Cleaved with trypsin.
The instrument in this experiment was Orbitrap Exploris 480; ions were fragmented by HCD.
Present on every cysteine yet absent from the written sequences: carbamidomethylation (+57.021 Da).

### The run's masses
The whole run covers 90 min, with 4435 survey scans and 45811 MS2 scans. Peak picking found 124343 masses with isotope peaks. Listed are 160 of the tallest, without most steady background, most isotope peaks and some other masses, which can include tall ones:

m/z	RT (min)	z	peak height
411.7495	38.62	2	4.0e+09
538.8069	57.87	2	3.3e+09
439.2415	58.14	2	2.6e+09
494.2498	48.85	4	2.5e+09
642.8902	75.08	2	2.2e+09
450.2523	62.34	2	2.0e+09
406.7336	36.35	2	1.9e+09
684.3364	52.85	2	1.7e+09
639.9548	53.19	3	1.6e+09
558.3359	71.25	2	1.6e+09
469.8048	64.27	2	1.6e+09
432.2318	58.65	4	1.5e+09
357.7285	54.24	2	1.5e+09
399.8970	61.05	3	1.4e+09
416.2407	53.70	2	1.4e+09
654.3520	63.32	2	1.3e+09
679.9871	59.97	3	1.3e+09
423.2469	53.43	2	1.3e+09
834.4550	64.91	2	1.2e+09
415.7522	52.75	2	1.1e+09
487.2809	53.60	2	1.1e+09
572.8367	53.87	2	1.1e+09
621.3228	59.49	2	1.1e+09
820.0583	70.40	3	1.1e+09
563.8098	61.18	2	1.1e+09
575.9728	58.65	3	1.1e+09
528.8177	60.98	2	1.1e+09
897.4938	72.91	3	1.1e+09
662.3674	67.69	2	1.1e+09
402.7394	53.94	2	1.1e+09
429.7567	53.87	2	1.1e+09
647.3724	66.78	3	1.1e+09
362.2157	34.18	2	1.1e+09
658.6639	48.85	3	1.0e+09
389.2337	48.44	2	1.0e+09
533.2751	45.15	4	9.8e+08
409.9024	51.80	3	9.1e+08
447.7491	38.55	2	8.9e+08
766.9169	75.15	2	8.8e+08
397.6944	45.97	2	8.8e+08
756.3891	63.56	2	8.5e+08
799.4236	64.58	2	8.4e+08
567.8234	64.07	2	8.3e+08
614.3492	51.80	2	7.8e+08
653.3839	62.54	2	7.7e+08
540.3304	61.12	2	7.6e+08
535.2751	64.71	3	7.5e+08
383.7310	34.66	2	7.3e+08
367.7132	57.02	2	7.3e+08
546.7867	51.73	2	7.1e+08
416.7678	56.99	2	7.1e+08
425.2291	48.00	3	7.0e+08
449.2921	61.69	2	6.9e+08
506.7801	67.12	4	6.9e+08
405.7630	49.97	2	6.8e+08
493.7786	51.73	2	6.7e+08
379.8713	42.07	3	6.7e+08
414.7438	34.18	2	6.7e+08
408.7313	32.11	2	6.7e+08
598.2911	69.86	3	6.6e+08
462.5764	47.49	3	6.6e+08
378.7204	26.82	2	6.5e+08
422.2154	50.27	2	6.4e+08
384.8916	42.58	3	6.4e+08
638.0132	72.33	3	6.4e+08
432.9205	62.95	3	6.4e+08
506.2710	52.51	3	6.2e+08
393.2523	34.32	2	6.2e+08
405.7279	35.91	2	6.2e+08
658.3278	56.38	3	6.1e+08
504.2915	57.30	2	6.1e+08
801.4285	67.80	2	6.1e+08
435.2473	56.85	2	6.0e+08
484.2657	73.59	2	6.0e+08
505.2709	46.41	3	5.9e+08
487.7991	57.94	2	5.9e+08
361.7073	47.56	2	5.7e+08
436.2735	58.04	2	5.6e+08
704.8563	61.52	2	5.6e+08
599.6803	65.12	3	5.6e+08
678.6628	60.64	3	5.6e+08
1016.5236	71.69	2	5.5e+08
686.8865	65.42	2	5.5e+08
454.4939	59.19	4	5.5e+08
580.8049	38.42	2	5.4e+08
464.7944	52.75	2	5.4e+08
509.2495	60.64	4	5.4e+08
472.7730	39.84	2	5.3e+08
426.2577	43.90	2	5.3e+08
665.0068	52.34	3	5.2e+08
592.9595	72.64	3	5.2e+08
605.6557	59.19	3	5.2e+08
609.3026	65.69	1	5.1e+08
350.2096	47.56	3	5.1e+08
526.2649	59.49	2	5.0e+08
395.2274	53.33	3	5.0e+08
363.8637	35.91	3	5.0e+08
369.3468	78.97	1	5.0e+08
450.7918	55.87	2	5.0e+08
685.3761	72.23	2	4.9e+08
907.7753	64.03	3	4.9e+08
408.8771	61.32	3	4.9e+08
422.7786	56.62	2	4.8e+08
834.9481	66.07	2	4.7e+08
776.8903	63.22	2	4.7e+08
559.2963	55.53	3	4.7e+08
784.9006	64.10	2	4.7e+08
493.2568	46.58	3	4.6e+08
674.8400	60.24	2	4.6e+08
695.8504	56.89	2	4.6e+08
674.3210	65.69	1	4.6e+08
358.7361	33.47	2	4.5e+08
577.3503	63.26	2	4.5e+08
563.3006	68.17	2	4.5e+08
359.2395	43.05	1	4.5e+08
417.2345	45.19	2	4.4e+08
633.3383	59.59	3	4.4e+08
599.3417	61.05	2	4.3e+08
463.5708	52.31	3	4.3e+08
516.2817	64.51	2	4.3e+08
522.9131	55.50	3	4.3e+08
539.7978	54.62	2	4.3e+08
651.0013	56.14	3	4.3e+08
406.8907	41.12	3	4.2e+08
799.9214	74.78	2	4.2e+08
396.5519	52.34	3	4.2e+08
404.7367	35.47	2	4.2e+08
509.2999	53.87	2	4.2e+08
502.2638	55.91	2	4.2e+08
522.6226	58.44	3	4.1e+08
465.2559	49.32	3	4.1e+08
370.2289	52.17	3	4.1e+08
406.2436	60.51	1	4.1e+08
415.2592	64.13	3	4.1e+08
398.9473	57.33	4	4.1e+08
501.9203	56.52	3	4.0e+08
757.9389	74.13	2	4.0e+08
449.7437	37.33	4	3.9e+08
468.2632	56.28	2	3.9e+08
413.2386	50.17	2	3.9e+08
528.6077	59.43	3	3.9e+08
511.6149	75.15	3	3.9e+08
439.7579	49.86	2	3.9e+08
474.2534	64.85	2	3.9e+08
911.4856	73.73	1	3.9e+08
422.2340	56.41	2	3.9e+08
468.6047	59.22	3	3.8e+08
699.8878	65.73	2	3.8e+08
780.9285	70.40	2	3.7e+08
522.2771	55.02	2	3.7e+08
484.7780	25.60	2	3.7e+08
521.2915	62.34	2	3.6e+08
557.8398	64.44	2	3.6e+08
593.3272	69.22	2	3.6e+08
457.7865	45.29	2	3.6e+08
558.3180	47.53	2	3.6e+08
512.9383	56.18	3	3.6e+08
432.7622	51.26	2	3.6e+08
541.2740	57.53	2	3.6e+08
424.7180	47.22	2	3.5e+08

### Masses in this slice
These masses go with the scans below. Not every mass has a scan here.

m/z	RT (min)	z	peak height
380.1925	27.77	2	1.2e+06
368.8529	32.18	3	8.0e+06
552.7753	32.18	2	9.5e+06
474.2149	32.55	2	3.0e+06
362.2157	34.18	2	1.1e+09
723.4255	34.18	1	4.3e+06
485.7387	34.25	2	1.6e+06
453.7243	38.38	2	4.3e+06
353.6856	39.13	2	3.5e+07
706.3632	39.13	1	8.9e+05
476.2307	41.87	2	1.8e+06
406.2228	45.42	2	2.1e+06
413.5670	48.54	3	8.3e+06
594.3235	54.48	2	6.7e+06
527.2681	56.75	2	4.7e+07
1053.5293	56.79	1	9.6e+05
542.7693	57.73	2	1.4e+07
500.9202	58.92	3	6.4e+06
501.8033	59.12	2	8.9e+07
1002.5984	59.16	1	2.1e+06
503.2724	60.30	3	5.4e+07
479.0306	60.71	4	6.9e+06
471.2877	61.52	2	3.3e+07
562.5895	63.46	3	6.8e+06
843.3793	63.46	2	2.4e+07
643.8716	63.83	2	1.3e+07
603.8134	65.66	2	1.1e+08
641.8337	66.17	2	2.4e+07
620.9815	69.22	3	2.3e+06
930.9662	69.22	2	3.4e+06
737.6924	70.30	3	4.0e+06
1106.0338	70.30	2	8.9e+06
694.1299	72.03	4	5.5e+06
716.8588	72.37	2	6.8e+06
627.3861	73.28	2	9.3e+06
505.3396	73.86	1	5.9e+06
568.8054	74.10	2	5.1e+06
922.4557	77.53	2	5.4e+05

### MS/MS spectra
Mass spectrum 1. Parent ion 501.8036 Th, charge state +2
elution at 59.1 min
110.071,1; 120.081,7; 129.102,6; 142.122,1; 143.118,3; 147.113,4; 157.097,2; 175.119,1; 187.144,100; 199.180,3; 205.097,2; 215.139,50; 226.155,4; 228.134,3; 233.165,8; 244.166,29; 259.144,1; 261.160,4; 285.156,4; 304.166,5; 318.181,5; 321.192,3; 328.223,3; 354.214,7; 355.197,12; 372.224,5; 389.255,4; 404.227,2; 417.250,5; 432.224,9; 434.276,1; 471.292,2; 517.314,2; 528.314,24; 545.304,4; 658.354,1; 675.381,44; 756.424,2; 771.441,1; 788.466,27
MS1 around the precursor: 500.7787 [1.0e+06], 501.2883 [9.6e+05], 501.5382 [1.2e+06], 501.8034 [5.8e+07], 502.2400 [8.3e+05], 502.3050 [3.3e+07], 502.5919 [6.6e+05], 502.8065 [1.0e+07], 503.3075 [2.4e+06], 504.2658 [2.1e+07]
Interpreted peaks: 120.081: imm. F; 129.102: y1-H2O; 147.113: y1; 157.097: int GV; 187.144: a2; 205.097: int FG; 215.139: b2; 226.155: y2-H2O; 228.134: int VQ; 233.165: int IF-CO; 244.166: y2; 261.160: int IF; 285.156: int GVQ; 304.166: int FGV; 318.181: int IFG; 328.223: b3; 354.214: y3-H2O; 355.197: y3-NH3; 372.224: y3; 417.250: int IFGV; 432.224: int FGVQ; 471.292: y4; 528.314: y5; 658.354: y6-NH3; 675.381: y6; 771.441: y7-NH3; 788.466: y7
Ranked matches:
#1 TLIFGVQPK [secure, 99%]

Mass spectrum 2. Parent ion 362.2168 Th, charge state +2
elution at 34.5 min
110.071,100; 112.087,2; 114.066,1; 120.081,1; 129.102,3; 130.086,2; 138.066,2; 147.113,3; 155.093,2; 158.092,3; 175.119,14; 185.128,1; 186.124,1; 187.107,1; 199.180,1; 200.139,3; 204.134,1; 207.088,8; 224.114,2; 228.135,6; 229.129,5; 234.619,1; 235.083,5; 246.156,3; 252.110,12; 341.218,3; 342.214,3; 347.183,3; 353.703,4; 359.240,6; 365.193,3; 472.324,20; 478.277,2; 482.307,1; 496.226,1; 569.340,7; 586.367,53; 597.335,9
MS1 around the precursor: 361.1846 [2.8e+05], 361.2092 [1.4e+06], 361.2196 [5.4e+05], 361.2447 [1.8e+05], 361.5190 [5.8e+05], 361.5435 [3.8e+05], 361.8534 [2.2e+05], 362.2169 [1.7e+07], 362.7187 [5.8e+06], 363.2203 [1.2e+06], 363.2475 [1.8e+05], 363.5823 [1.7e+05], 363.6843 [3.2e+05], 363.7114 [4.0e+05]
Interpreted peaks: 110.071: imm. H; 112.087: imm. R-NH3; 158.092: y1-NH3; 175.119: y1; 185.128: int LA; 224.114: a3; 228.135: int GGI; 229.129: y2-NH3; 246.156: y2; 252.110: b3; 341.218: int GGIL; 342.214: y3-NH3; 347.183: b4-H2O; 353.703: p-NH3^2; 359.240: y3; 365.193: b4; 472.324: y4; 478.277: b5; 569.340: y6-NH3; 586.367: y6
Ranked matches:
#1 HGGILAR [secure, 98%]

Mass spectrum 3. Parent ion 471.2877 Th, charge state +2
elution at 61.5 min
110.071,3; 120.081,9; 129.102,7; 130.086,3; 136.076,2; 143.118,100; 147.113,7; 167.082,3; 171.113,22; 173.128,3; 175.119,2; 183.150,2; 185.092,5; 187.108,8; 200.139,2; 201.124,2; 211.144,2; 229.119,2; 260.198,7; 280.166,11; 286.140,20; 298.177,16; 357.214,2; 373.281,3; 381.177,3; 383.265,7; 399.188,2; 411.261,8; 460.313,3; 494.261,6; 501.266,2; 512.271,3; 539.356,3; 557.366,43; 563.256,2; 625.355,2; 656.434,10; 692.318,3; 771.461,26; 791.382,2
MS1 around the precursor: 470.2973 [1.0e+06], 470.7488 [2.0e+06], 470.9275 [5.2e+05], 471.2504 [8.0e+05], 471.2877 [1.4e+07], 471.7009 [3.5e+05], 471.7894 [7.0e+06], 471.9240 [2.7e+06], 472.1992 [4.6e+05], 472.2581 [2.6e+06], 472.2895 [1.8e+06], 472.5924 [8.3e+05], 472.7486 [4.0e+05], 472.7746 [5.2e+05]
Interpreted peaks: -
Ranked matches: not identified

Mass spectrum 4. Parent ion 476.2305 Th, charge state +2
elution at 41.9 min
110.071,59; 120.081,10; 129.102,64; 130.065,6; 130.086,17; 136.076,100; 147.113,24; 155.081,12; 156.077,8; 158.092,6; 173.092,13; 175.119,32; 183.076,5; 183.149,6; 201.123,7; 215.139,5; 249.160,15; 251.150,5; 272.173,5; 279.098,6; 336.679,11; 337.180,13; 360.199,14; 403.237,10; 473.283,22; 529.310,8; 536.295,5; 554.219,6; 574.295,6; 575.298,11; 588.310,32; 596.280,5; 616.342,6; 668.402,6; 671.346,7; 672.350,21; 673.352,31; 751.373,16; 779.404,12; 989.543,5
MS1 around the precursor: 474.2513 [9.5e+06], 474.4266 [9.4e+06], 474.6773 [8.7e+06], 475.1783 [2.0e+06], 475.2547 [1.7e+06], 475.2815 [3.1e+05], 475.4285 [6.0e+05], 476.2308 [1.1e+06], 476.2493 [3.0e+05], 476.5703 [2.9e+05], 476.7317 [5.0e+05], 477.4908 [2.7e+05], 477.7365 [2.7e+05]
Interpreted peaks: 136.076: imm. Y; 158.092: y1-NH3; 173.092: a2; 175.119: y1; 183.076: b2-H2O; 360.199: y3; 473.283: y4; 588.310: y5; 751.373: y6
Ranked matches:
#1 EAYDINAR [secure, 99%]

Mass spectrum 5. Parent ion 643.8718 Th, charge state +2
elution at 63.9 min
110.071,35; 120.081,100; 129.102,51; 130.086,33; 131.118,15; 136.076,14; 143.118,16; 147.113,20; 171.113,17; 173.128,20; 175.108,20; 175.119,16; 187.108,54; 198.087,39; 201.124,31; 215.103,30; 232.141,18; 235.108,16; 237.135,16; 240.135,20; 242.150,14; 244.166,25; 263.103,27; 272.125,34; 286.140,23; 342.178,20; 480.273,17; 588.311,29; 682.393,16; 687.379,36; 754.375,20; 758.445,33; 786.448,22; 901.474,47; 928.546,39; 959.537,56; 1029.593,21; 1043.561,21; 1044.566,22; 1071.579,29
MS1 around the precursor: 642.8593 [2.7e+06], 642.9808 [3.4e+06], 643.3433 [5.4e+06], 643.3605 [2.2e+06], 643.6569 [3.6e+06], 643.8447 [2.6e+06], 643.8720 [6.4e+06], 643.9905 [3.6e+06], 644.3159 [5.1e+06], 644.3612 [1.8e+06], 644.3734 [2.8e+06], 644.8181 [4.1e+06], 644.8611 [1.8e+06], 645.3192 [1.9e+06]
Interpreted peaks: 129.102: y1-H2O; 130.086: y1-NH3; 147.113: y1; 201.124: y2-NH3; 240.135: b3-H2O; 758.445: y7; 928.546: y9; 1029.593: y10
Ranked matches:
#1 GSLTGLLEQGIAK [probable, 90%]

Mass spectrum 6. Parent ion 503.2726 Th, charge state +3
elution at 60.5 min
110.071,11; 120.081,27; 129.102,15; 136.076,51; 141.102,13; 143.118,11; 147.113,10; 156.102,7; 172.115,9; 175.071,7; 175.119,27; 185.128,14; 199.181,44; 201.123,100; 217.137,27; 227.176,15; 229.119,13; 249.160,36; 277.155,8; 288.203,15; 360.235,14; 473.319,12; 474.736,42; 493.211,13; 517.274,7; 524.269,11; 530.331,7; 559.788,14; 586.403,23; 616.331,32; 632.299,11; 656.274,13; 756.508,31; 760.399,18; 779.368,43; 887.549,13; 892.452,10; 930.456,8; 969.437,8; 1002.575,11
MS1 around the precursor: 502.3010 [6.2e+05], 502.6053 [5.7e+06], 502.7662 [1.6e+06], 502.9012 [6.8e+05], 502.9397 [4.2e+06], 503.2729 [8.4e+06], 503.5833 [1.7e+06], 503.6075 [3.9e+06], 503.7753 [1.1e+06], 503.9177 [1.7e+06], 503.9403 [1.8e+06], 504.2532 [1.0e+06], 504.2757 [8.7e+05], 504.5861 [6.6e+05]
Interpreted peaks: 120.081: imm. F; 136.076: imm. Y; 175.119: y1; 249.160: a2; 277.155: b2; 474.736: y8^2; 524.269: y9^2; 559.788: y10^2; 616.331: y11^2; 930.456: y8-H2O
Ranked matches:
#1 YILAVPNFSDGRR [probable, 90%]

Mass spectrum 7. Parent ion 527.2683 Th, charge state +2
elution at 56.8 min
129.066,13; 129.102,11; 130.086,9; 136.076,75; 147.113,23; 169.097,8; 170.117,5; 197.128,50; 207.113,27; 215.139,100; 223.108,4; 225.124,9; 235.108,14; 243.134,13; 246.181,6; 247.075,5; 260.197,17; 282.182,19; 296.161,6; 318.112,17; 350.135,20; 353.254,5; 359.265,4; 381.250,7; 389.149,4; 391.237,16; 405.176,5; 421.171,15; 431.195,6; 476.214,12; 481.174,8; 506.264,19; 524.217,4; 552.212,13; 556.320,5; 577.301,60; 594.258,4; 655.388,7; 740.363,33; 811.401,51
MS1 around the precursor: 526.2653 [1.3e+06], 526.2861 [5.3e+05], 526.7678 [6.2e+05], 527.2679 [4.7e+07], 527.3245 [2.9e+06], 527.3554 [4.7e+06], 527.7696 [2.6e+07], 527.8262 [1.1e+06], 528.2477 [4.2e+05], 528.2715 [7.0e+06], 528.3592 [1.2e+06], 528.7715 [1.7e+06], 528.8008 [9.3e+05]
Interpreted peaks: 129.102: y1-H2O; 130.086: y1-NH3; 136.076: imm. Y; 147.113: y1; 207.113: int AY-CO; 215.139: a2; 225.124: b2-H2O; 235.108: int AY; 243.134: b2; 247.075: int DM; 260.197: y2; 296.161: b3-H2O; 318.112: int ADM; 350.135: int YAD; 391.237: y3; 421.171: int AYAD; 431.195: int ADMI; 481.174: int YADM; 506.264: y4; 577.301: y5; 740.363: y6; 811.401: y7
Ranked matches:
#1 EIAYADMIK [secure, 99%]

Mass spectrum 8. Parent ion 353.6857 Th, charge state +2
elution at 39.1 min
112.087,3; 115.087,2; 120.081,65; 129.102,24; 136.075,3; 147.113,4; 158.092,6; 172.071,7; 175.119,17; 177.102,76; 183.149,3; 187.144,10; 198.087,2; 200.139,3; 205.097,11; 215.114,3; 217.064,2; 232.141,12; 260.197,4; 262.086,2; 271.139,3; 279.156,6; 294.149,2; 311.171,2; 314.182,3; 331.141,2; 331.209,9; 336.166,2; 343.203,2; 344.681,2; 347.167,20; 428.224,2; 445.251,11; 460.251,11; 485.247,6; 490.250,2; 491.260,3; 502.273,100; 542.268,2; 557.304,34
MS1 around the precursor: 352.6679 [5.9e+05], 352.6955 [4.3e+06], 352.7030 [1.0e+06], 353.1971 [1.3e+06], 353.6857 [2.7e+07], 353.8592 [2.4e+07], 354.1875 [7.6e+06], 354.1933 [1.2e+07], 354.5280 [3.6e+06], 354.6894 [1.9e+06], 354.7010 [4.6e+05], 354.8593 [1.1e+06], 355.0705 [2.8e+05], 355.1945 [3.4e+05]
Interpreted peaks: 112.087: imm. R-NH3; 120.081: imm. F; 158.092: y1-NH3; 172.071: int GN; 175.119: y1; 177.102: a2; 205.097: b2; 215.114: y2-NH3; 232.141: y2; 271.139: int GNV; 314.182: y3-NH3; 331.209: y3; 344.681: p-H2O^2; 428.224: y4-NH3; 445.251: y4; 485.247: y5-NH3; 502.273: y5
Ranked matches:
#1 GFGNVGR [secure, 99%]

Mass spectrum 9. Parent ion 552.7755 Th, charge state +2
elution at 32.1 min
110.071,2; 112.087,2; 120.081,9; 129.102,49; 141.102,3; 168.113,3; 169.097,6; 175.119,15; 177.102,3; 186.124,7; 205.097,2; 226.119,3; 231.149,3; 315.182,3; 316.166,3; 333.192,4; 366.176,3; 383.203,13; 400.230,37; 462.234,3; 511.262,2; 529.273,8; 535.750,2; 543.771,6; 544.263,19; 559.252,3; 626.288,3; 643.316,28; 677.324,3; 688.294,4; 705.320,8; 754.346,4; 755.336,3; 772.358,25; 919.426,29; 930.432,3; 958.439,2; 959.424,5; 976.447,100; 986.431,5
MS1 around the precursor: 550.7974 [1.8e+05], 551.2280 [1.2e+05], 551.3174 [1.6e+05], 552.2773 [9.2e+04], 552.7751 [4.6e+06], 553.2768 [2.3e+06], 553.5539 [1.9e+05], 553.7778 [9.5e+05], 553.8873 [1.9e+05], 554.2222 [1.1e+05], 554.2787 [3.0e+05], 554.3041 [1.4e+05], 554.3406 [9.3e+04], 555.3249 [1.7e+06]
Interpreted peaks: 112.087: imm. R-NH3; 120.081: imm. F; 168.113: b2-H2O; 169.097: b2-NH3; 175.119: y1; 177.102: int GF-CO; 186.124: b2; 205.097: int GF; 226.119: int PQ; 315.182: b3-H2O; 316.166: b3-NH3; 333.192: b3; 383.203: y3-NH3; 400.230: y3; 462.234: b4; 511.262: y4-H2O; 529.273: y4; 543.771: p-H2O^2; 544.263: p-NH3^2; 559.252: b5-NH3; 626.288: y5-NH3; 643.316: y5; 677.324: a6; 688.294: b6-NH3; 705.320: b6; 754.346: y6-H2O; 755.336: y6-NH3; 772.358: y6; 919.426: y7; 930.432: b8; 958.439: y8-H2O; 959.424: y8-NH3; 976.447: y8
Ranked matches:
#1 KGFENEPQR [secure, 99%]

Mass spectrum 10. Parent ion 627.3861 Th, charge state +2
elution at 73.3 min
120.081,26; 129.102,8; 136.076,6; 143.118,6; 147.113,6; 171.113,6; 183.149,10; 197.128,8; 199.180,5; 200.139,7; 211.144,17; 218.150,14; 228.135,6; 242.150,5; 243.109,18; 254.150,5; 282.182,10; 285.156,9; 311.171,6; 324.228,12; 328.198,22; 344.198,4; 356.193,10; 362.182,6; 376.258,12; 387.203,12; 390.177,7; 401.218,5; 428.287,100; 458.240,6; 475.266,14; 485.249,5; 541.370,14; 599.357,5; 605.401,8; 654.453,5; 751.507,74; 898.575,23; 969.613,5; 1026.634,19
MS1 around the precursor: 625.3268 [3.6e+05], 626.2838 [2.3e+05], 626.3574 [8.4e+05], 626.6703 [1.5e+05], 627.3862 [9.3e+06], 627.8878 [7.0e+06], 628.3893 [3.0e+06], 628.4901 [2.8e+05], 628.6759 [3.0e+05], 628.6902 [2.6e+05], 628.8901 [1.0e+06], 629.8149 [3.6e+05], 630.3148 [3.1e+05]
Interpreted peaks: 120.081: imm. F; 129.102: y1-H2O; 143.118: int GI-CO; 147.113: y1; 171.113: int GI; 183.149: int PL-CO; 200.139: a3; 211.144: int PL; 218.150: y2; 228.135: b3; 242.150: int IGA; 282.182: int PLA; 285.156: b4; 324.228: int PLL; 328.198: a5; 356.193: b5; 376.258: y7^2; 428.287: y4; 485.249: b6-H2O; 541.370: y5; 605.401: int PLLPLA; 654.453: y6; 751.507: y7; 898.575: y8; 969.613: y9; 1026.634: y10
Ranked matches:
#1 GGIGAFPLLPLAK [secure, 99%]

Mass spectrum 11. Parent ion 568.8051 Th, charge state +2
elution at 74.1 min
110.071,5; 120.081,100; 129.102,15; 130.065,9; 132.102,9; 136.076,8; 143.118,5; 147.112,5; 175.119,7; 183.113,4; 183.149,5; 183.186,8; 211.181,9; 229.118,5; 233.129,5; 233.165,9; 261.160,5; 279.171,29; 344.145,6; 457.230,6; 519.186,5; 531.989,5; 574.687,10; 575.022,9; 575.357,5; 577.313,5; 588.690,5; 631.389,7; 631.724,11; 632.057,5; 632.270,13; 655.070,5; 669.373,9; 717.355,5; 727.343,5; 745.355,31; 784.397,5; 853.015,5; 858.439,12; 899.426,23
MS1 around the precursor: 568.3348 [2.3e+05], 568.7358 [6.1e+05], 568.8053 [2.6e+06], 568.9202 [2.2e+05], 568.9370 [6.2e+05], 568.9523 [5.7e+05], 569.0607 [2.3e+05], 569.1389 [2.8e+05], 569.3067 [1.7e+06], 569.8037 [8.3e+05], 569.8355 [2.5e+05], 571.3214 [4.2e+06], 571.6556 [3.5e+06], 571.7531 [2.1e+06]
Interpreted peaks: 120.081: imm. F; 132.102: y1; 229.118: int DL; 261.160: y2-H2O; 279.171: y2; 344.145: int DDL; 457.230: int DDLL; 519.186: b4; 632.270: b5; 717.355: a6; 727.343: b6-H2O; 745.355: b6; 858.439: b7
Ranked matches:
#1 CKDDLLIFL [secure, 98%]

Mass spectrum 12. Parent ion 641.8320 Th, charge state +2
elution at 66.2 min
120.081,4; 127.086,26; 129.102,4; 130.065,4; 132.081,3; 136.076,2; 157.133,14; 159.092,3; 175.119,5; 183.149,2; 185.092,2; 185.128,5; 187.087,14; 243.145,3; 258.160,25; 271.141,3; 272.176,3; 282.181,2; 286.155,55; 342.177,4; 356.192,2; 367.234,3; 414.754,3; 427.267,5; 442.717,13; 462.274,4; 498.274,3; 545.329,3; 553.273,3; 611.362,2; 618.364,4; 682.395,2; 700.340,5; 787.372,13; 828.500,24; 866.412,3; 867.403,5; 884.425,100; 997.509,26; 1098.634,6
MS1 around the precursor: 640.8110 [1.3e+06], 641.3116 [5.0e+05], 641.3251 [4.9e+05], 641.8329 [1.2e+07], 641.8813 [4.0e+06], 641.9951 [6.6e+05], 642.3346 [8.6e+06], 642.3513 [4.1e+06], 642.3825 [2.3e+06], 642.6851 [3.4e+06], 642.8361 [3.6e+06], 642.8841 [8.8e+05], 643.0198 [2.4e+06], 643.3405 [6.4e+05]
Interpreted peaks: 120.081: imm. F; 136.076: imm. Y; 159.092: imm. W; 175.119: y1; 185.092: int PS; 258.160: a2; 286.155: b2; 442.717: y7^2; 553.273: y4; 700.340: y5; 787.372: y6; 866.412: y7-H2O; 867.403: y7-NH3; 884.425: y7; 997.509: y8
Ranked matches:
#1 VWLPSFNTYR [secure, 99%]

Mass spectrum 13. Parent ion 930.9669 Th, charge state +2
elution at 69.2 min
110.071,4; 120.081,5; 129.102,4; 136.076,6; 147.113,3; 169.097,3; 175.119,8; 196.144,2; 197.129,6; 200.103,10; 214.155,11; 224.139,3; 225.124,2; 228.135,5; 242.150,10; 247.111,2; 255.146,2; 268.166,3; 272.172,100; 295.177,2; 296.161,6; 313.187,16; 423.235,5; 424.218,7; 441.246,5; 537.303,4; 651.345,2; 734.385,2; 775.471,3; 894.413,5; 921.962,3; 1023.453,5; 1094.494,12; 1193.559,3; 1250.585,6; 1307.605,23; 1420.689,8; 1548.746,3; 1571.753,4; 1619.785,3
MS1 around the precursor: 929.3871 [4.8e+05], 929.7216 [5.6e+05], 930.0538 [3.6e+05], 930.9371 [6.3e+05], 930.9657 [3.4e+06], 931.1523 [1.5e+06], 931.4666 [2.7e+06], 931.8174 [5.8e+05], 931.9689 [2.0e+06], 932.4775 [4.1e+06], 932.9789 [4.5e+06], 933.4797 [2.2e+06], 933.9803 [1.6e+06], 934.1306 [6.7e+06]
Interpreted peaks: 120.081: imm. F; 175.119: y1; 200.103: int AQ; 214.155: a2; 224.139: b2-H2O; 225.124: b2-NH3; 228.135: int LGG; 242.150: b2; 255.146: y2-NH3; 272.172: y2; 295.177: b3-H2O; 296.161: b3-NH3; 313.187: b3; 423.235: b4-H2O; 424.218: b4-NH3; 441.246: b4; 537.303: b5-NH3; 651.345: b7-NH3; 734.385: y6; 894.413: y7; 921.962: p-H2O^2; 1023.453: y8; 1094.494: y9; 1193.559: y10; 1250.585: y11; 1307.605: y12; 1420.689: y13; 1548.746: y14; 1571.753: b15-H2O; 1619.785: y15
Ranked matches:
#1 QLAQLGGVAECFLSDPR [secure, 99%]

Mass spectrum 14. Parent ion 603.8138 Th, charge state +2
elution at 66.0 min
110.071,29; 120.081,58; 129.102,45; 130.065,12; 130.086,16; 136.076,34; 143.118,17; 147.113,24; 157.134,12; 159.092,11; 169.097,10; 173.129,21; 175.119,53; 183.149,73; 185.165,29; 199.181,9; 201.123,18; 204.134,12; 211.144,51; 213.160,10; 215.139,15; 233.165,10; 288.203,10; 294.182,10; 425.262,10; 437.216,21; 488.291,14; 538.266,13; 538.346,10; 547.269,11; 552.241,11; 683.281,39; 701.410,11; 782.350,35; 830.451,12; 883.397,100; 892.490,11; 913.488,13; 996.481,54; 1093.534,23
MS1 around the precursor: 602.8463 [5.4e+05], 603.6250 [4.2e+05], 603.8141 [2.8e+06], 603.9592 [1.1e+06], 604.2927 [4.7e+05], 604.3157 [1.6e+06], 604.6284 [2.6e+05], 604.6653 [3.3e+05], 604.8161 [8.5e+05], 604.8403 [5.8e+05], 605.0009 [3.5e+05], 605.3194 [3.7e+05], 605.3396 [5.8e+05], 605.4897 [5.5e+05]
Interpreted peaks: 120.081: imm. F; 173.129: int TV-CO; 175.119: y1; 183.149: a2; 201.123: int TV; 211.144: b2; 215.139: int LT; 437.216: y3; 538.266: y9-H2O^2; 547.269: y9^2; 552.241: y4; 683.281: y5; 782.350: y6; 883.397: y7; 996.481: y8; 1093.534: y9
Ranked matches:
#1 IPLTVMDFDR [secure, 99%]

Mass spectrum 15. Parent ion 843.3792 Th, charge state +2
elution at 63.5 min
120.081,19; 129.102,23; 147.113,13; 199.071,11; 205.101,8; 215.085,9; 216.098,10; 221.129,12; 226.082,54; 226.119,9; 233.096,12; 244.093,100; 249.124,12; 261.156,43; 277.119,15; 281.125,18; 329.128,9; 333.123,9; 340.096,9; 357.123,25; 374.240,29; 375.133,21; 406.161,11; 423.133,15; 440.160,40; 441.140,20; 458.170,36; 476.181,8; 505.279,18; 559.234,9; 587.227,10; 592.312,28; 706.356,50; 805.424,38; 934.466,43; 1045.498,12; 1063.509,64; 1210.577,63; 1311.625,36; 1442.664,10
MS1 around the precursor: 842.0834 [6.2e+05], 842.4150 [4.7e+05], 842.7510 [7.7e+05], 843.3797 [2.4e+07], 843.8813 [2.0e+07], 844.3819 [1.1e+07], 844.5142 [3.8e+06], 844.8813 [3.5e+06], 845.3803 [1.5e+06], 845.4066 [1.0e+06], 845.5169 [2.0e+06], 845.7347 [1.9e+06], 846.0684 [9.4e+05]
Interpreted peaks: 120.081: imm. F; 129.102: y1-H2O; 147.113: y1; 205.101: int MT-CO; 215.085: int MT-H2O; 216.098: a2; 221.129: int TF-CO; 226.082: b2-H2O; 233.096: int MT; 244.093: b2; 249.124: int TF; 261.156: y2; 277.119: int FE; 333.123: int NSM; 357.123: b3-H2O; 374.240: y3; 375.133: b3; 406.161: int FEE; 458.170: b4-H2O; 476.181: b4; 505.279: y4; 592.312: y5; 706.356: y6; 805.424: y7; 934.466: y8; 1045.498: y9-H2O; 1063.509: y9; 1210.577: y10; 1311.625: y11; 1442.664: y12
Ranked matches:
#1 ENMTFEEVNSMLNK [secure, 99%]

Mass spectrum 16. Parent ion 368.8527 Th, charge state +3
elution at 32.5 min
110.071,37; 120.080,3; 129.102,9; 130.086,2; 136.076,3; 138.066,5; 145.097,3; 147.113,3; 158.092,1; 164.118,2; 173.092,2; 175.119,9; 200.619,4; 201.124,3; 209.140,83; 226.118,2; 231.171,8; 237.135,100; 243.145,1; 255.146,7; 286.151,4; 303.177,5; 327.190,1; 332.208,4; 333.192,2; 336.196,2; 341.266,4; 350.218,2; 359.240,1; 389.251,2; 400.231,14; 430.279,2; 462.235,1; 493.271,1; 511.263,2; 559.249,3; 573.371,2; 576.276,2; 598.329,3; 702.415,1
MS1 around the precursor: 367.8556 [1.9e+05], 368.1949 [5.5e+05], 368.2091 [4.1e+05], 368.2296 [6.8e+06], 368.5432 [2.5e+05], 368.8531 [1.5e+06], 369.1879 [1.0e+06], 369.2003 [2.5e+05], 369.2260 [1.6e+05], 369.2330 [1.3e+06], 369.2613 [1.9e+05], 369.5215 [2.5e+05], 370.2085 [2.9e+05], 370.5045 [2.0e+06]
Same neutral mass as scan 9, at another charge and at about the same time. The peaks in common include that scan's b3, b4, y1 and y3.
Interpreted peaks: 120.080: imm. F; 158.092: y1-NH3; 175.119: y1; 200.619: y3^2; 286.151: y2-NH3; 303.177: y2; 333.192: b3; 400.231: y3; 462.235: b4; 511.263: y4-H2O; 559.249: b5-NH3; 576.276: b5
Ranked matches:
#1 KGFENEPQR [probable, 90%]

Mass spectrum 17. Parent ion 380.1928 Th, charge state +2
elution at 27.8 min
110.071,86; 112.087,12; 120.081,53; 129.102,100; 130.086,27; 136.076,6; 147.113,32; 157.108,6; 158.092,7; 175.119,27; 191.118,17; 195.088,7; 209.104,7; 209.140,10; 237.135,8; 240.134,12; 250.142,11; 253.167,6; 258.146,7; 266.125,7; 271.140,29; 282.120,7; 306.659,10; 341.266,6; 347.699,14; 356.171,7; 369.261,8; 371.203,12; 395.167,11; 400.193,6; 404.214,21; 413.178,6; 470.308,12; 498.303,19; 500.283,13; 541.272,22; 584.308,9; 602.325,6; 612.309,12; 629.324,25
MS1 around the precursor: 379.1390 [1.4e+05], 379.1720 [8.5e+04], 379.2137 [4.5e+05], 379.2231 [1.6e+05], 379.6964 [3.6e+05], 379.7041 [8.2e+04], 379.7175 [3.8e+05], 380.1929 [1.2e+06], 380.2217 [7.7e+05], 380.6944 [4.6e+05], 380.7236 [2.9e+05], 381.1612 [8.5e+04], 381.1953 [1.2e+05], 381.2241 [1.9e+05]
Interpreted peaks: 110.071: imm. H; 120.081: imm. F; 129.102: y1-H2O; 130.086: y1-NH3; 147.113: y1; 191.118: a2; 195.088: int HG; 209.104: int AH; 258.146: y2-H2O; 266.125: int AHG; 271.140: y5^2; 306.659: y6^2; 356.171: b3; 395.167: int HGAE; 404.214: y4; 541.272: y5; 612.309: y6
Ranked matches:
#1 FAHGAEK [probable, 95%]

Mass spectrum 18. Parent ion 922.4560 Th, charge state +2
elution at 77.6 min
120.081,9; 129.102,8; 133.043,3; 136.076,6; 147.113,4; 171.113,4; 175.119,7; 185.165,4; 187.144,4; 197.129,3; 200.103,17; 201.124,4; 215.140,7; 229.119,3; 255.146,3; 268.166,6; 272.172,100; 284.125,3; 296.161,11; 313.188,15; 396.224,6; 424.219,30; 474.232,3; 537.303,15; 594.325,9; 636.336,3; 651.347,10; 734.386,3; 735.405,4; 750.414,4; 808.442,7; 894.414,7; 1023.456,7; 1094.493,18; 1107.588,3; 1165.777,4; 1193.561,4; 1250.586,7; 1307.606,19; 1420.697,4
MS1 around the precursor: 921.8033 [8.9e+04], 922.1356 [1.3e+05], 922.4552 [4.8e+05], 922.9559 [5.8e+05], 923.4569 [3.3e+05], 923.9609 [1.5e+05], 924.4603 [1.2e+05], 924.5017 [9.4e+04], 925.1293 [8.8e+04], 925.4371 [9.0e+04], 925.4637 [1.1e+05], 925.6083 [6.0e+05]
Compared with scan 13, the neutral mass is about 17.02 Da lighter. Recurring here: that scan's y6, y7, y8, y9, y10, y11, y12 and y13. Shifted by that mass: scan 13's b3 to 296.161, b4 to 424.219.
Interpreted peaks: 120.081: imm. F; 133.043: imm. C(cam); 171.113: int LG; 175.119: y1; 197.129: a2; 200.103: int AQ; 201.124: int LS; 255.146: y2-NH3; 268.166: a3; 272.172: y2; 296.161: b3; 313.188: int LAQ; 396.224: a4; 424.219: b4; 474.232: y4; 537.303: b5; 594.325: b6; 651.347: b7; 734.386: y6; 750.414: b8; 894.414: y7; 1023.456: y8; 1094.493: y9; 1193.561: y10; 1250.586: y11; 1307.606: y12; 1420.697: y13
Ranked matches:
#1 [Gln->pyro-Glu]-QLAQLGGVAECFLSDPR [secure, 99%]

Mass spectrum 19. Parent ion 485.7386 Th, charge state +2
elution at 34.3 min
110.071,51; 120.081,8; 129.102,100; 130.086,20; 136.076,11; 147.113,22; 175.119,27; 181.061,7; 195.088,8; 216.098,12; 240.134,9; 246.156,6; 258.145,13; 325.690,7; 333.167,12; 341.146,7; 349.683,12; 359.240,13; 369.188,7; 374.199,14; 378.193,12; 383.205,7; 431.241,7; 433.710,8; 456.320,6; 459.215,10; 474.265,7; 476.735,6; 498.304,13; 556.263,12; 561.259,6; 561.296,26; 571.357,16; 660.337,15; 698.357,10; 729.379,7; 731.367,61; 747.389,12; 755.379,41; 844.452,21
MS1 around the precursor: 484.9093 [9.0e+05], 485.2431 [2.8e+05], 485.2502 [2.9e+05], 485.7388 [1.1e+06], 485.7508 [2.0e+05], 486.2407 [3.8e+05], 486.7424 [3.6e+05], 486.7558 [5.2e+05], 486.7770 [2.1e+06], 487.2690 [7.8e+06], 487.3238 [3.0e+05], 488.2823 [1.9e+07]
Interpreted peaks: 110.071: imm. H; 175.119: y1; 216.098: b2; 349.683: y6^2; 359.240: y3; 369.188: y7-H2O^2; 378.193: y7^2; 433.710: y8-NH3^2; 474.265: y4; 476.735: p-H2O^2; 561.296: y5; 698.357: y6; 755.379: y7
Ranked matches:
#1 SQGHSDALR [favoured, 65%]
#2 SQGHSDAIR [outside chance, 35%]

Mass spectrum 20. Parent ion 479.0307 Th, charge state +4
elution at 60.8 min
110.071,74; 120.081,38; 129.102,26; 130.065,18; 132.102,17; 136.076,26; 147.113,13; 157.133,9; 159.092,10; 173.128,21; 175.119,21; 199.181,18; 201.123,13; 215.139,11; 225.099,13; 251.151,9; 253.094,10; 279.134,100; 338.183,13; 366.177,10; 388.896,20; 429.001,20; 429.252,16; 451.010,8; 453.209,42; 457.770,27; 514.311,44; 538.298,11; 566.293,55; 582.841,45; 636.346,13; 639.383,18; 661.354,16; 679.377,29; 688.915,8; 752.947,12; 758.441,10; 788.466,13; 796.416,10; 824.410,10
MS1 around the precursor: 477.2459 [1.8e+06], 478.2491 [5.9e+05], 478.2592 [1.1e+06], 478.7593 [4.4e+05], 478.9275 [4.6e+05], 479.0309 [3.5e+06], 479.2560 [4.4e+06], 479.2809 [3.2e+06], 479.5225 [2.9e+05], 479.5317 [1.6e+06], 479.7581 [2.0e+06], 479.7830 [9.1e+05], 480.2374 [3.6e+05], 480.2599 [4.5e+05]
Interpreted peaks: 110.071: imm. H; 159.092: imm. W; 173.128: a2; 175.119: y1; 201.123: b2; 338.183: b3; 388.896: y9^3; 429.001: y15^4; 429.252: y15^4 13C; 457.770: y7^2; 514.311: y8^2; 582.841: y9^2; 636.346: b7; 639.383: y10^2; 688.915: y11^2; 752.947: y13^2; 788.466: y14^2
Ranked matches:
#1 LSHAGAVIHLLGWVQRR [secure, 99%]

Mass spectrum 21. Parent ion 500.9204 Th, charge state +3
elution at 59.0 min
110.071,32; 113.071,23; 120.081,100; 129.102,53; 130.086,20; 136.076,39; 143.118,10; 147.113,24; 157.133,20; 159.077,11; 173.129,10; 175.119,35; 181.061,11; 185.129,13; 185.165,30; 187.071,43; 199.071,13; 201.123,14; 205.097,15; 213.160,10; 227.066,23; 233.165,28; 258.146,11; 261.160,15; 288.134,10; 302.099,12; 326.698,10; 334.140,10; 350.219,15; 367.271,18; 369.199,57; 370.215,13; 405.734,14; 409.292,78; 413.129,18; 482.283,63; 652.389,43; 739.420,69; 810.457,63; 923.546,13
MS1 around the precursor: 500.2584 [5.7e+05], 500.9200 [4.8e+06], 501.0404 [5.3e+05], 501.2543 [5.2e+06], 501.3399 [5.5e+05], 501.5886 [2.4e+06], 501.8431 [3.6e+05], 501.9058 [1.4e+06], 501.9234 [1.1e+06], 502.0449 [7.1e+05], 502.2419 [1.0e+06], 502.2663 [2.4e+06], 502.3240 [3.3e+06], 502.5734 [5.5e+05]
Interpreted peaks: 110.071: imm. H; 120.081: imm. F; 157.133: int LA-CO; 159.077: int AS; 175.119: y1; 185.129: int LA; 187.071: int GE; 227.066: b2-H2O; 233.165: int FL-CO; 258.146: int SGI; 261.160: int FL; 302.099: b3; 326.698: y6^2; 334.140: int GEF; 369.199: y3; 370.215: y7^2; 405.734: y8^2; 413.129: b4-H2O; 482.283: y4; 652.389: y6; 739.420: y7; 810.457: y8; 923.546: y9
Ranked matches:
#1 EDGEFLASGIIGHR [secure, 99%]

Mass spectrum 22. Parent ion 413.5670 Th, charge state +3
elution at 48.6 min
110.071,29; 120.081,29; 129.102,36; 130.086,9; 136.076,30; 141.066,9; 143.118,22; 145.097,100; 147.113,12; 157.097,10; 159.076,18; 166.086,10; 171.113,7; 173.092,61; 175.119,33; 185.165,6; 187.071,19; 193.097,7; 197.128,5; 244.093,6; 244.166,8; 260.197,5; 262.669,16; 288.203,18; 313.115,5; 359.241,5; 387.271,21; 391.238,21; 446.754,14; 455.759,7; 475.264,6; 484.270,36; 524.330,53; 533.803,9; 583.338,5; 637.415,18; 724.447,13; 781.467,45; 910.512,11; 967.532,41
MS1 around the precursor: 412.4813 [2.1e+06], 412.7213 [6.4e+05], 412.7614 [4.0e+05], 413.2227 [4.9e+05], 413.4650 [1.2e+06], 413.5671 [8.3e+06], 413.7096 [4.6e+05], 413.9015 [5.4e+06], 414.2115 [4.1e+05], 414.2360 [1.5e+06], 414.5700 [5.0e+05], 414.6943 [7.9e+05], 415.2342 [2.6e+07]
Interpreted peaks: 110.071: imm. H; 129.102: int VG-CO; 143.118: int AV-CO; 145.097: a2; 157.097: int VG; 159.076: int GE-CO; 171.113: int AV; 173.092: b2; 175.119: y1; 187.071: int GE; 244.093: int GEG; 244.166: a3; 262.669: y4^2; 288.203: y2; 387.271: y3; 391.238: y7^2; 446.754: y8-H2O^2; 455.759: y8^2; 475.264: y9-H2O^2; 484.270: y9^2; 524.330: y4; 533.803: y10^2; 637.415: y5; 724.447: y6; 781.467: y7; 910.512: y8; 967.532: y9
Ranked matches:
#1 TAVGEGSIHVLR [secure, 99%]

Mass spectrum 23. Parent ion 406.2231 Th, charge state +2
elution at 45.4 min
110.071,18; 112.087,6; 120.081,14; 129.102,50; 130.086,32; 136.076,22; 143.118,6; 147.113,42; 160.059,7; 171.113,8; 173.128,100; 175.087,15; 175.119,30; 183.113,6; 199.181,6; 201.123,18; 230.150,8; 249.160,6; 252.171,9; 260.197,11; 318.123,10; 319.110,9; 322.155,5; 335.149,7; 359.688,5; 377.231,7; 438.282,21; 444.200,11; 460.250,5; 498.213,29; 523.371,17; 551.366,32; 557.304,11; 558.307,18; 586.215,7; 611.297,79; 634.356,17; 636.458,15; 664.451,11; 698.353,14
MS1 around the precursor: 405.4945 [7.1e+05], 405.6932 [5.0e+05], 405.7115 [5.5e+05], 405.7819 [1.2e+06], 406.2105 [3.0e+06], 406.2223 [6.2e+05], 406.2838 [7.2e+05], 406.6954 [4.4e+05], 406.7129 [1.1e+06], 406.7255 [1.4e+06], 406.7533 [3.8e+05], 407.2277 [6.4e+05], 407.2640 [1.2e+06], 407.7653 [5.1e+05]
Interpreted peaks: 129.102: y1-H2O; 130.086: y1-NH3; 136.076: imm. Y; 143.118: a2; 147.113: y1; 171.113: b2; 260.197: y2; 634.356: y6-CH4SO; 698.353: y6
Ranked matches:
#1 IGYAM[Oxidation]IK [secure, 98%]

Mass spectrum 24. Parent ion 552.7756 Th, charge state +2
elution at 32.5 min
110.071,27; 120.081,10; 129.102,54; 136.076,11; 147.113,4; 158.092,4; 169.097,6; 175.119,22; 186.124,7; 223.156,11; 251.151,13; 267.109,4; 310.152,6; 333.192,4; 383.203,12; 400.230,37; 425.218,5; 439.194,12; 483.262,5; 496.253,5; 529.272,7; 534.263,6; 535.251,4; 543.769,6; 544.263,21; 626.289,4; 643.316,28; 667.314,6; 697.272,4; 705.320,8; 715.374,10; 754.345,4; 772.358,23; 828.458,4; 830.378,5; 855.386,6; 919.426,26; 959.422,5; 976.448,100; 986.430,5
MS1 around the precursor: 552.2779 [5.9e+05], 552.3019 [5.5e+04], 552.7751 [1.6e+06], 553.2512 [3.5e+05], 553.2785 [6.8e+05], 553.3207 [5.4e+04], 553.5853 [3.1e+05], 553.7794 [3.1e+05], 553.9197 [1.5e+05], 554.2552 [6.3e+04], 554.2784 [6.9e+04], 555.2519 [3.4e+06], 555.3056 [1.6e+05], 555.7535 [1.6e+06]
Same precursor as scan 9 and at about the same time. Shared peaks include scan 9's b6, y1, y3, y4, y5, y6, y7 and y8.
Interpreted peaks: 120.081: imm. F; 158.092: y1-NH3; 169.097: b2-NH3; 175.119: y1; 186.124: b2; 333.192: b3; 383.203: y3-NH3; 400.230: y3; 529.272: y4; 543.769: p-H2O^2; 544.263: p-NH3^2; 626.289: y5-NH3; 643.316: y5; 705.320: b6; 754.345: y6-H2O; 772.358: y6; 919.426: y7; 959.422: y8-NH3; 976.448: y8
Ranked matches:
#1 KGFENEPQR [secure, 99%]

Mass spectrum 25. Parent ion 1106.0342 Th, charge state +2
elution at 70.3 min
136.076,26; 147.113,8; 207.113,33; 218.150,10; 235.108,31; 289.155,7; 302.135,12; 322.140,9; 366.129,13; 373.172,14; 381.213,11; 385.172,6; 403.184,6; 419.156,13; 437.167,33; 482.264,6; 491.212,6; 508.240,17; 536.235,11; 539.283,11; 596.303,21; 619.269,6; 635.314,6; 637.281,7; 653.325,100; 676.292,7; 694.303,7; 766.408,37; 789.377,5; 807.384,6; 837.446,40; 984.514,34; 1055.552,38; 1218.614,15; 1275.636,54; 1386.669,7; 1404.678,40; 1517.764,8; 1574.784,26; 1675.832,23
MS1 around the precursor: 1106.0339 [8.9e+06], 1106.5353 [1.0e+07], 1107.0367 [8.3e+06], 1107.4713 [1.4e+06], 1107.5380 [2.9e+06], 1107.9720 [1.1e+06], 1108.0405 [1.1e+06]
Interpreted peaks: 136.076: imm. Y; 147.113: y1; 207.113: a2; 218.150: y2; 235.108: b2; 302.135: int SDV; 322.140: b3; 366.129: int YSD; 373.172: int DVTG; 381.213: y3; 403.184: int SDVT; 419.156: b4-H2O; 437.167: b4; 482.264: y4; 508.240: a5; 536.235: b5; 539.283: y5; 596.303: y6; 619.269: b6-H2O; 635.314: y7-H2O; 637.281: b6; 653.325: y7; 676.292: b7-H2O; 694.303: b7; 766.408: y8; 789.377: b8-H2O; 807.384: b8; 837.446: y9; 984.514: y10; 1055.552: y11; 1218.614: y12; 1275.636: y13; 1386.669: y14-H2O; 1404.678: y14; 1517.764: y15; 1574.784: y16; 1675.832: y17
Ranked matches:
#1 AYSDVTGLEGYAFAIGGGTYAK [secure, 99%]

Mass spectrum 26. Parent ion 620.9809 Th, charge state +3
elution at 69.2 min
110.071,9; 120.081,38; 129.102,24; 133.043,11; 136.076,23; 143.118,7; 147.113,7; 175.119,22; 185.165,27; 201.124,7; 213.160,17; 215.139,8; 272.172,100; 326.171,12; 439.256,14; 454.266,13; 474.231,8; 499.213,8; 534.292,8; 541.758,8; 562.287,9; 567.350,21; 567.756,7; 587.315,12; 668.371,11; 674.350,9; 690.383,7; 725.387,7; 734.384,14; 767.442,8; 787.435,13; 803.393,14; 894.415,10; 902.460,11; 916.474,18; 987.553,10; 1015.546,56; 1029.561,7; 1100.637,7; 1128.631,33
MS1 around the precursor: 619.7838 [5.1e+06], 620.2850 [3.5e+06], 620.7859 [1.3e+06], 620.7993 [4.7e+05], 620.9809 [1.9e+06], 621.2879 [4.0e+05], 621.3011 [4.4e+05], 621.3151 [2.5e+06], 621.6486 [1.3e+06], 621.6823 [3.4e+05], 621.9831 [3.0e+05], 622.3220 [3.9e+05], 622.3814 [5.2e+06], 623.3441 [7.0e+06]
The same neutral mass as scan 13, in a different charge state and at about the same time. Shared peaks include scan 13's y1, y2, y6 and y7.
Interpreted peaks: 120.081: imm. F; 133.043: imm. C(cam); 175.119: y1; 272.172: y2; 474.231: y4; 587.315: y5; 668.371: b7; 734.384: y6; 767.442: b8; 894.415: y7
Ranked matches:
#1 QLAQLGGVAECFLSDPR [secure, 99%]

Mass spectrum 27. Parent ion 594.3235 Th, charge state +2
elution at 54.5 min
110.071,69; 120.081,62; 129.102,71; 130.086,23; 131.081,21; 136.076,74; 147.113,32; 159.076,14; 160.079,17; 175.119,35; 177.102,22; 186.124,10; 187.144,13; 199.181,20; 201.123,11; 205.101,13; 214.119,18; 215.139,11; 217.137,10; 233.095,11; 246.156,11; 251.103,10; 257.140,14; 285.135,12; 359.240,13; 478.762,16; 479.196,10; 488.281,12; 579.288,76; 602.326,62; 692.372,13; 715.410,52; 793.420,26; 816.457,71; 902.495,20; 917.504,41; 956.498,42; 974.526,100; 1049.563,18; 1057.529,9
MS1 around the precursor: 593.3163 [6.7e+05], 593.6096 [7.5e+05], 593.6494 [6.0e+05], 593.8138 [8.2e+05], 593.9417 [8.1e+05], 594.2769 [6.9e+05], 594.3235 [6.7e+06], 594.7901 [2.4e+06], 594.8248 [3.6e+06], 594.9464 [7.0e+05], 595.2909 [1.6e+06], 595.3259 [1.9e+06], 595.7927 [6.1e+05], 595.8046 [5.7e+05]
Interpreted peaks: 131.081: int GT-CO; 159.076: int GT; 175.119: y1; 186.124: a3; 187.144: int TL-CO; 214.119: b3; 215.139: int TL; 246.156: y2; 359.240: y3; 478.762: y9-H2O^2; 488.281: y4; 602.326: y5; 715.410: y6; 816.457: y7; 917.504: y8; 974.526: y9
Ranked matches:
#1 GGVGTTLNELAR [secure, 99%]

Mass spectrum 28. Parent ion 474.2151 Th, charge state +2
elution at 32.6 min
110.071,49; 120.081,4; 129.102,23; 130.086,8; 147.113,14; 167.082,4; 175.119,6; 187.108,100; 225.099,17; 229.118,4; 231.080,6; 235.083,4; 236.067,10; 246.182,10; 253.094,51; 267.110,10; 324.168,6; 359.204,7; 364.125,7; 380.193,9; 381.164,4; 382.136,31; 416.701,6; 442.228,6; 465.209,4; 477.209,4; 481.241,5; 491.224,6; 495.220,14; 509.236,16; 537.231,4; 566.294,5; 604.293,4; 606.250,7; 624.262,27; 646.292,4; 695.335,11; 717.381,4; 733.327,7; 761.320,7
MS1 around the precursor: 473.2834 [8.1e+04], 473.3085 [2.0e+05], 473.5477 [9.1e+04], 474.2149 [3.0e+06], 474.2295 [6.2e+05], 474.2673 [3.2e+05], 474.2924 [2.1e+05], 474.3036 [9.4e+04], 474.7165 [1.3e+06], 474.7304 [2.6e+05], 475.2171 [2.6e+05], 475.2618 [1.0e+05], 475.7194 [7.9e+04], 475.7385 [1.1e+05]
Interpreted peaks: 110.071: imm. H; 187.108: y2; 225.099: a2; 235.083: b2-H2O; 253.094: b2; 267.110: int HE; 324.168: y3; 364.125: b3-H2O; 380.193: int HEI; 381.164: b6^2; 382.136: b3; 416.701: y7^2; 465.209: p-H2O^2; 477.209: b4-H2O; 495.220: b4; 509.236: int HEIE; 566.294: y5; 606.250: b5-H2O; 624.262: b5; 695.335: y6; 733.327: a6; 761.320: b6
Ranked matches:
#1 DHEIEHPA [secure, 99%]

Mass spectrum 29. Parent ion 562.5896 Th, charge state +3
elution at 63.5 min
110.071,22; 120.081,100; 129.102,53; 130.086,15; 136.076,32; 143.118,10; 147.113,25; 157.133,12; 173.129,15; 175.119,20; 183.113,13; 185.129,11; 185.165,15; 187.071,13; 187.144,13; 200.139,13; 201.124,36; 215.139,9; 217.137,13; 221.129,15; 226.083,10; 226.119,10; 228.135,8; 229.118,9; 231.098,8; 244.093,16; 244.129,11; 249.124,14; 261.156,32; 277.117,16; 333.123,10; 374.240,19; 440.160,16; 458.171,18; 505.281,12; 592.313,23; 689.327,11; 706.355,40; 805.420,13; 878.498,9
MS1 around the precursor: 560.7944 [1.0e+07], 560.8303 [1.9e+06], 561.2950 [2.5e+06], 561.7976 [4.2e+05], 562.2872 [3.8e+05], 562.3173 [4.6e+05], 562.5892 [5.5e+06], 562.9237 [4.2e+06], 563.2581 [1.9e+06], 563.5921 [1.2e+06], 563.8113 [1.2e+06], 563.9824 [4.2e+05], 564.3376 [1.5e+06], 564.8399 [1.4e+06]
The same neutral mass as scan 15, at another charge and at about the same time. Shared peaks include scan 15's b2, y1, y2, y3, y4, y5, y6 and y7.
Interpreted peaks: 120.081: imm. F; 129.102: y1-H2O; 130.086: y1-NH3; 147.113: y1; 200.139: int LN-CO; 201.124: int EV-CO; 221.129: int TF-CO; 226.083: b2-H2O; 228.135: int LN; 229.118: int EV; 244.093: b2; 244.129: y2-NH3; 249.124: int TF; 261.156: y2; 277.117: int FE; 333.123: int NSM; 374.240: y3; 458.171: b4-H2O; 505.281: y4; 592.313: y5; 689.327: y6-NH3; 706.355: y6; 805.420: y7
Ranked matches:
#1 ENMTFEEVNSMLNK [secure, 99%]

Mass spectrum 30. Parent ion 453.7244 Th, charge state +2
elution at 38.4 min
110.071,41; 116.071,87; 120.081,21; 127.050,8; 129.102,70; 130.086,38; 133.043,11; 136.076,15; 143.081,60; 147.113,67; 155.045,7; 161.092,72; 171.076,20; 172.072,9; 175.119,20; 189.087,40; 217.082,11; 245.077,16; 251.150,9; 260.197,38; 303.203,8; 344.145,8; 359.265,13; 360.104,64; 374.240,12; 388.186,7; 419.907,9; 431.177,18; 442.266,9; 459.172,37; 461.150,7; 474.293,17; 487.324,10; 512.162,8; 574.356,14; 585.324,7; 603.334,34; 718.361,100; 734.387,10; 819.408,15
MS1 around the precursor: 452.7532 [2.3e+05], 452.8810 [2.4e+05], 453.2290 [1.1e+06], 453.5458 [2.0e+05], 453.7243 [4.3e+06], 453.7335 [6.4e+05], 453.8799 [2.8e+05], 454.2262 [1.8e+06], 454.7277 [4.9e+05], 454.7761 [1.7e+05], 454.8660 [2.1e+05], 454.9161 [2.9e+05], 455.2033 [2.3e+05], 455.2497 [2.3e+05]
Interpreted peaks: 129.102: y1-H2O; 130.086: y1-NH3; 147.113: y1; 161.092: a2; 171.076: b2-H2O; 189.087: b2; 217.082: int TD; 245.077: int DE; 260.197: y2; 344.145: int EDV; 359.265: y3; 360.104: int DED; 459.172: int DEDV; 461.150: int TDED; 474.293: y4; 585.324: y5-H2O; 603.334: y5; 718.361: y6; 819.408: y7
Ranked matches:
#1 STDEDVIK [secure, 99%]

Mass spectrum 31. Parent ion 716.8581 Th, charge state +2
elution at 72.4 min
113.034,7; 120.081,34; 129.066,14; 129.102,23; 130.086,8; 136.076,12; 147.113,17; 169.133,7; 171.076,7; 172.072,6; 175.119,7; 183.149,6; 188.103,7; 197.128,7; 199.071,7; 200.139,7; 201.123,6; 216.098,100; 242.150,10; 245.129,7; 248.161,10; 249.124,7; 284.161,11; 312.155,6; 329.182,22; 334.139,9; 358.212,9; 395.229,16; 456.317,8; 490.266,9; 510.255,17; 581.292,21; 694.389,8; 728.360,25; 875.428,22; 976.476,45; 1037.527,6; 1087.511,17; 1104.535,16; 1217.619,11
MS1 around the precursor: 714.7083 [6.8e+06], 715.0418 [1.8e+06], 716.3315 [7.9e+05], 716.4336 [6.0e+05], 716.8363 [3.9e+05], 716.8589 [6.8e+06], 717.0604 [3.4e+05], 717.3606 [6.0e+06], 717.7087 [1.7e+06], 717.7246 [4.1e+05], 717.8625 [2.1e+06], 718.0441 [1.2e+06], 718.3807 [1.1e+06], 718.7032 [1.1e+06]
Interpreted peaks: 120.081: imm. F; 129.102: y1-H2O; 130.086: y1-NH3; 147.113: y1; 188.103: a2; 199.071: b2-NH3; 216.098: b2; 242.150: int LQ; 248.161: y2; 249.124: int TF; 312.155: b3-NH3; 329.182: b3; 334.139: int FAD; 395.229: y3; 490.266: int LQTF; 510.255: y4; 581.292: y5; 728.360: y6; 875.428: y7; 976.476: y8; 1087.511: y9-NH3; 1104.535: y9; 1217.619: y10
Ranked matches:
#1 TNLQTFFADFTK [secure, 99%]

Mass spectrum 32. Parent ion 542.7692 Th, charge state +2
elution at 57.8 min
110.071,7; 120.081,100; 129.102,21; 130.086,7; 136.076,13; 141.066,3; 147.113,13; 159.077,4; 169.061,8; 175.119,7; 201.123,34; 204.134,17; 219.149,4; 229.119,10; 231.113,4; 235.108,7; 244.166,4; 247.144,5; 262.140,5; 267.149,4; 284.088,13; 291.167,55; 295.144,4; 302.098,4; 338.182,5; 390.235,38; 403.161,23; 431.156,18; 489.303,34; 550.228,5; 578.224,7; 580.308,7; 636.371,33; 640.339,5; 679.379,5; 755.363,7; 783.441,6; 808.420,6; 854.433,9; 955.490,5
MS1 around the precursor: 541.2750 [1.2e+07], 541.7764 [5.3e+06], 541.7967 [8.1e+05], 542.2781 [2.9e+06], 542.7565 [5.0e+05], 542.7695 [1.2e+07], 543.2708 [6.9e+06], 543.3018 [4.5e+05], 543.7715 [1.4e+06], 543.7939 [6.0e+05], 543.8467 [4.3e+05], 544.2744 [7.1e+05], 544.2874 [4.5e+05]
Interpreted peaks: 120.081: imm. F; 129.102: y1-H2O; 130.086: y1-NH3; 147.113: y1; 159.077: a2; 169.061: b2-H2O; 204.134: y2; 219.149: int FV-CO; 247.144: int FV; 267.149: int FF-CO; 284.088: b3-H2O; 291.167: y3; 295.144: int FF; 302.098: b3; 390.235: y4; 431.156: b4-H2O; 489.303: y5; 578.224: b5-H2O; 636.371: y6; 783.441: y7; 955.490: y9
Ranked matches:
#1 EGDFFVVSGK [secure, 99%]

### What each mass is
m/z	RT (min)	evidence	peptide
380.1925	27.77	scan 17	FAHGAEK
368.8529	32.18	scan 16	KGFENEPQR
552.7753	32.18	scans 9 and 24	KGFENEPQR
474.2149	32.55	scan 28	DHEIEHPA
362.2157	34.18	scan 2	HGGILAR
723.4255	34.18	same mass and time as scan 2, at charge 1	HGGILAR
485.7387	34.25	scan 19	SQGHSDALR (I or L uncertain)
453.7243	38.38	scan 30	STDEDVIK
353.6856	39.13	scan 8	GFGNVGR
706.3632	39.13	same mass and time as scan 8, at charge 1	GFGNVGR
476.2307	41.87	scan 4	EAYDINAR
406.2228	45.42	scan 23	IGYAM[Oxidation]IK
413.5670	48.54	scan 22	TAVGEGSIHVLR
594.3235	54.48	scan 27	GGVGTTLNELAR
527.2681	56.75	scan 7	EIAYADMIK
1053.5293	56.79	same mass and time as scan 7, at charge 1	EIAYADMIK
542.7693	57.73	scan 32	EGDFFVVSGK
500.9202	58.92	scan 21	EDGEFLASGIIGHR
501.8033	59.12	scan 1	TLIFGVQPK
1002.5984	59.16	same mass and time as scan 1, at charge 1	TLIFGVQPK
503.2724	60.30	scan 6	YILAVPNFSDGRR
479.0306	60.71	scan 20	LSHAGAVIHLLGWVQRR
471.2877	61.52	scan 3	unlabelled
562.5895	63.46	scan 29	ENMTFEEVNSMLNK
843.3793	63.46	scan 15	ENMTFEEVNSMLNK
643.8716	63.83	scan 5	GSLTGLLEQGIAK
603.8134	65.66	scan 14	IPLTVMDFDR
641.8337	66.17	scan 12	VWLPSFNTYR
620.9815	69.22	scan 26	QLAQLGGVAECFLSDPR
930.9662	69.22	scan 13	QLAQLGGVAECFLSDPR
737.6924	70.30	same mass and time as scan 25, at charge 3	AYSDVTGLEGYAFAIGGGTYAK
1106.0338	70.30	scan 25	AYSDVTGLEGYAFAIGGGTYAK
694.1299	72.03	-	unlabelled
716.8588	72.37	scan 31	TNLQTFFADFTK
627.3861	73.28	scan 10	GGIGAFPLLPLAK
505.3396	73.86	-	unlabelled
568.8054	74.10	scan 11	CKDDLLIFL
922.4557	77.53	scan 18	[Gln->pyro-Glu]-QLAQLGGVAECFLSDPR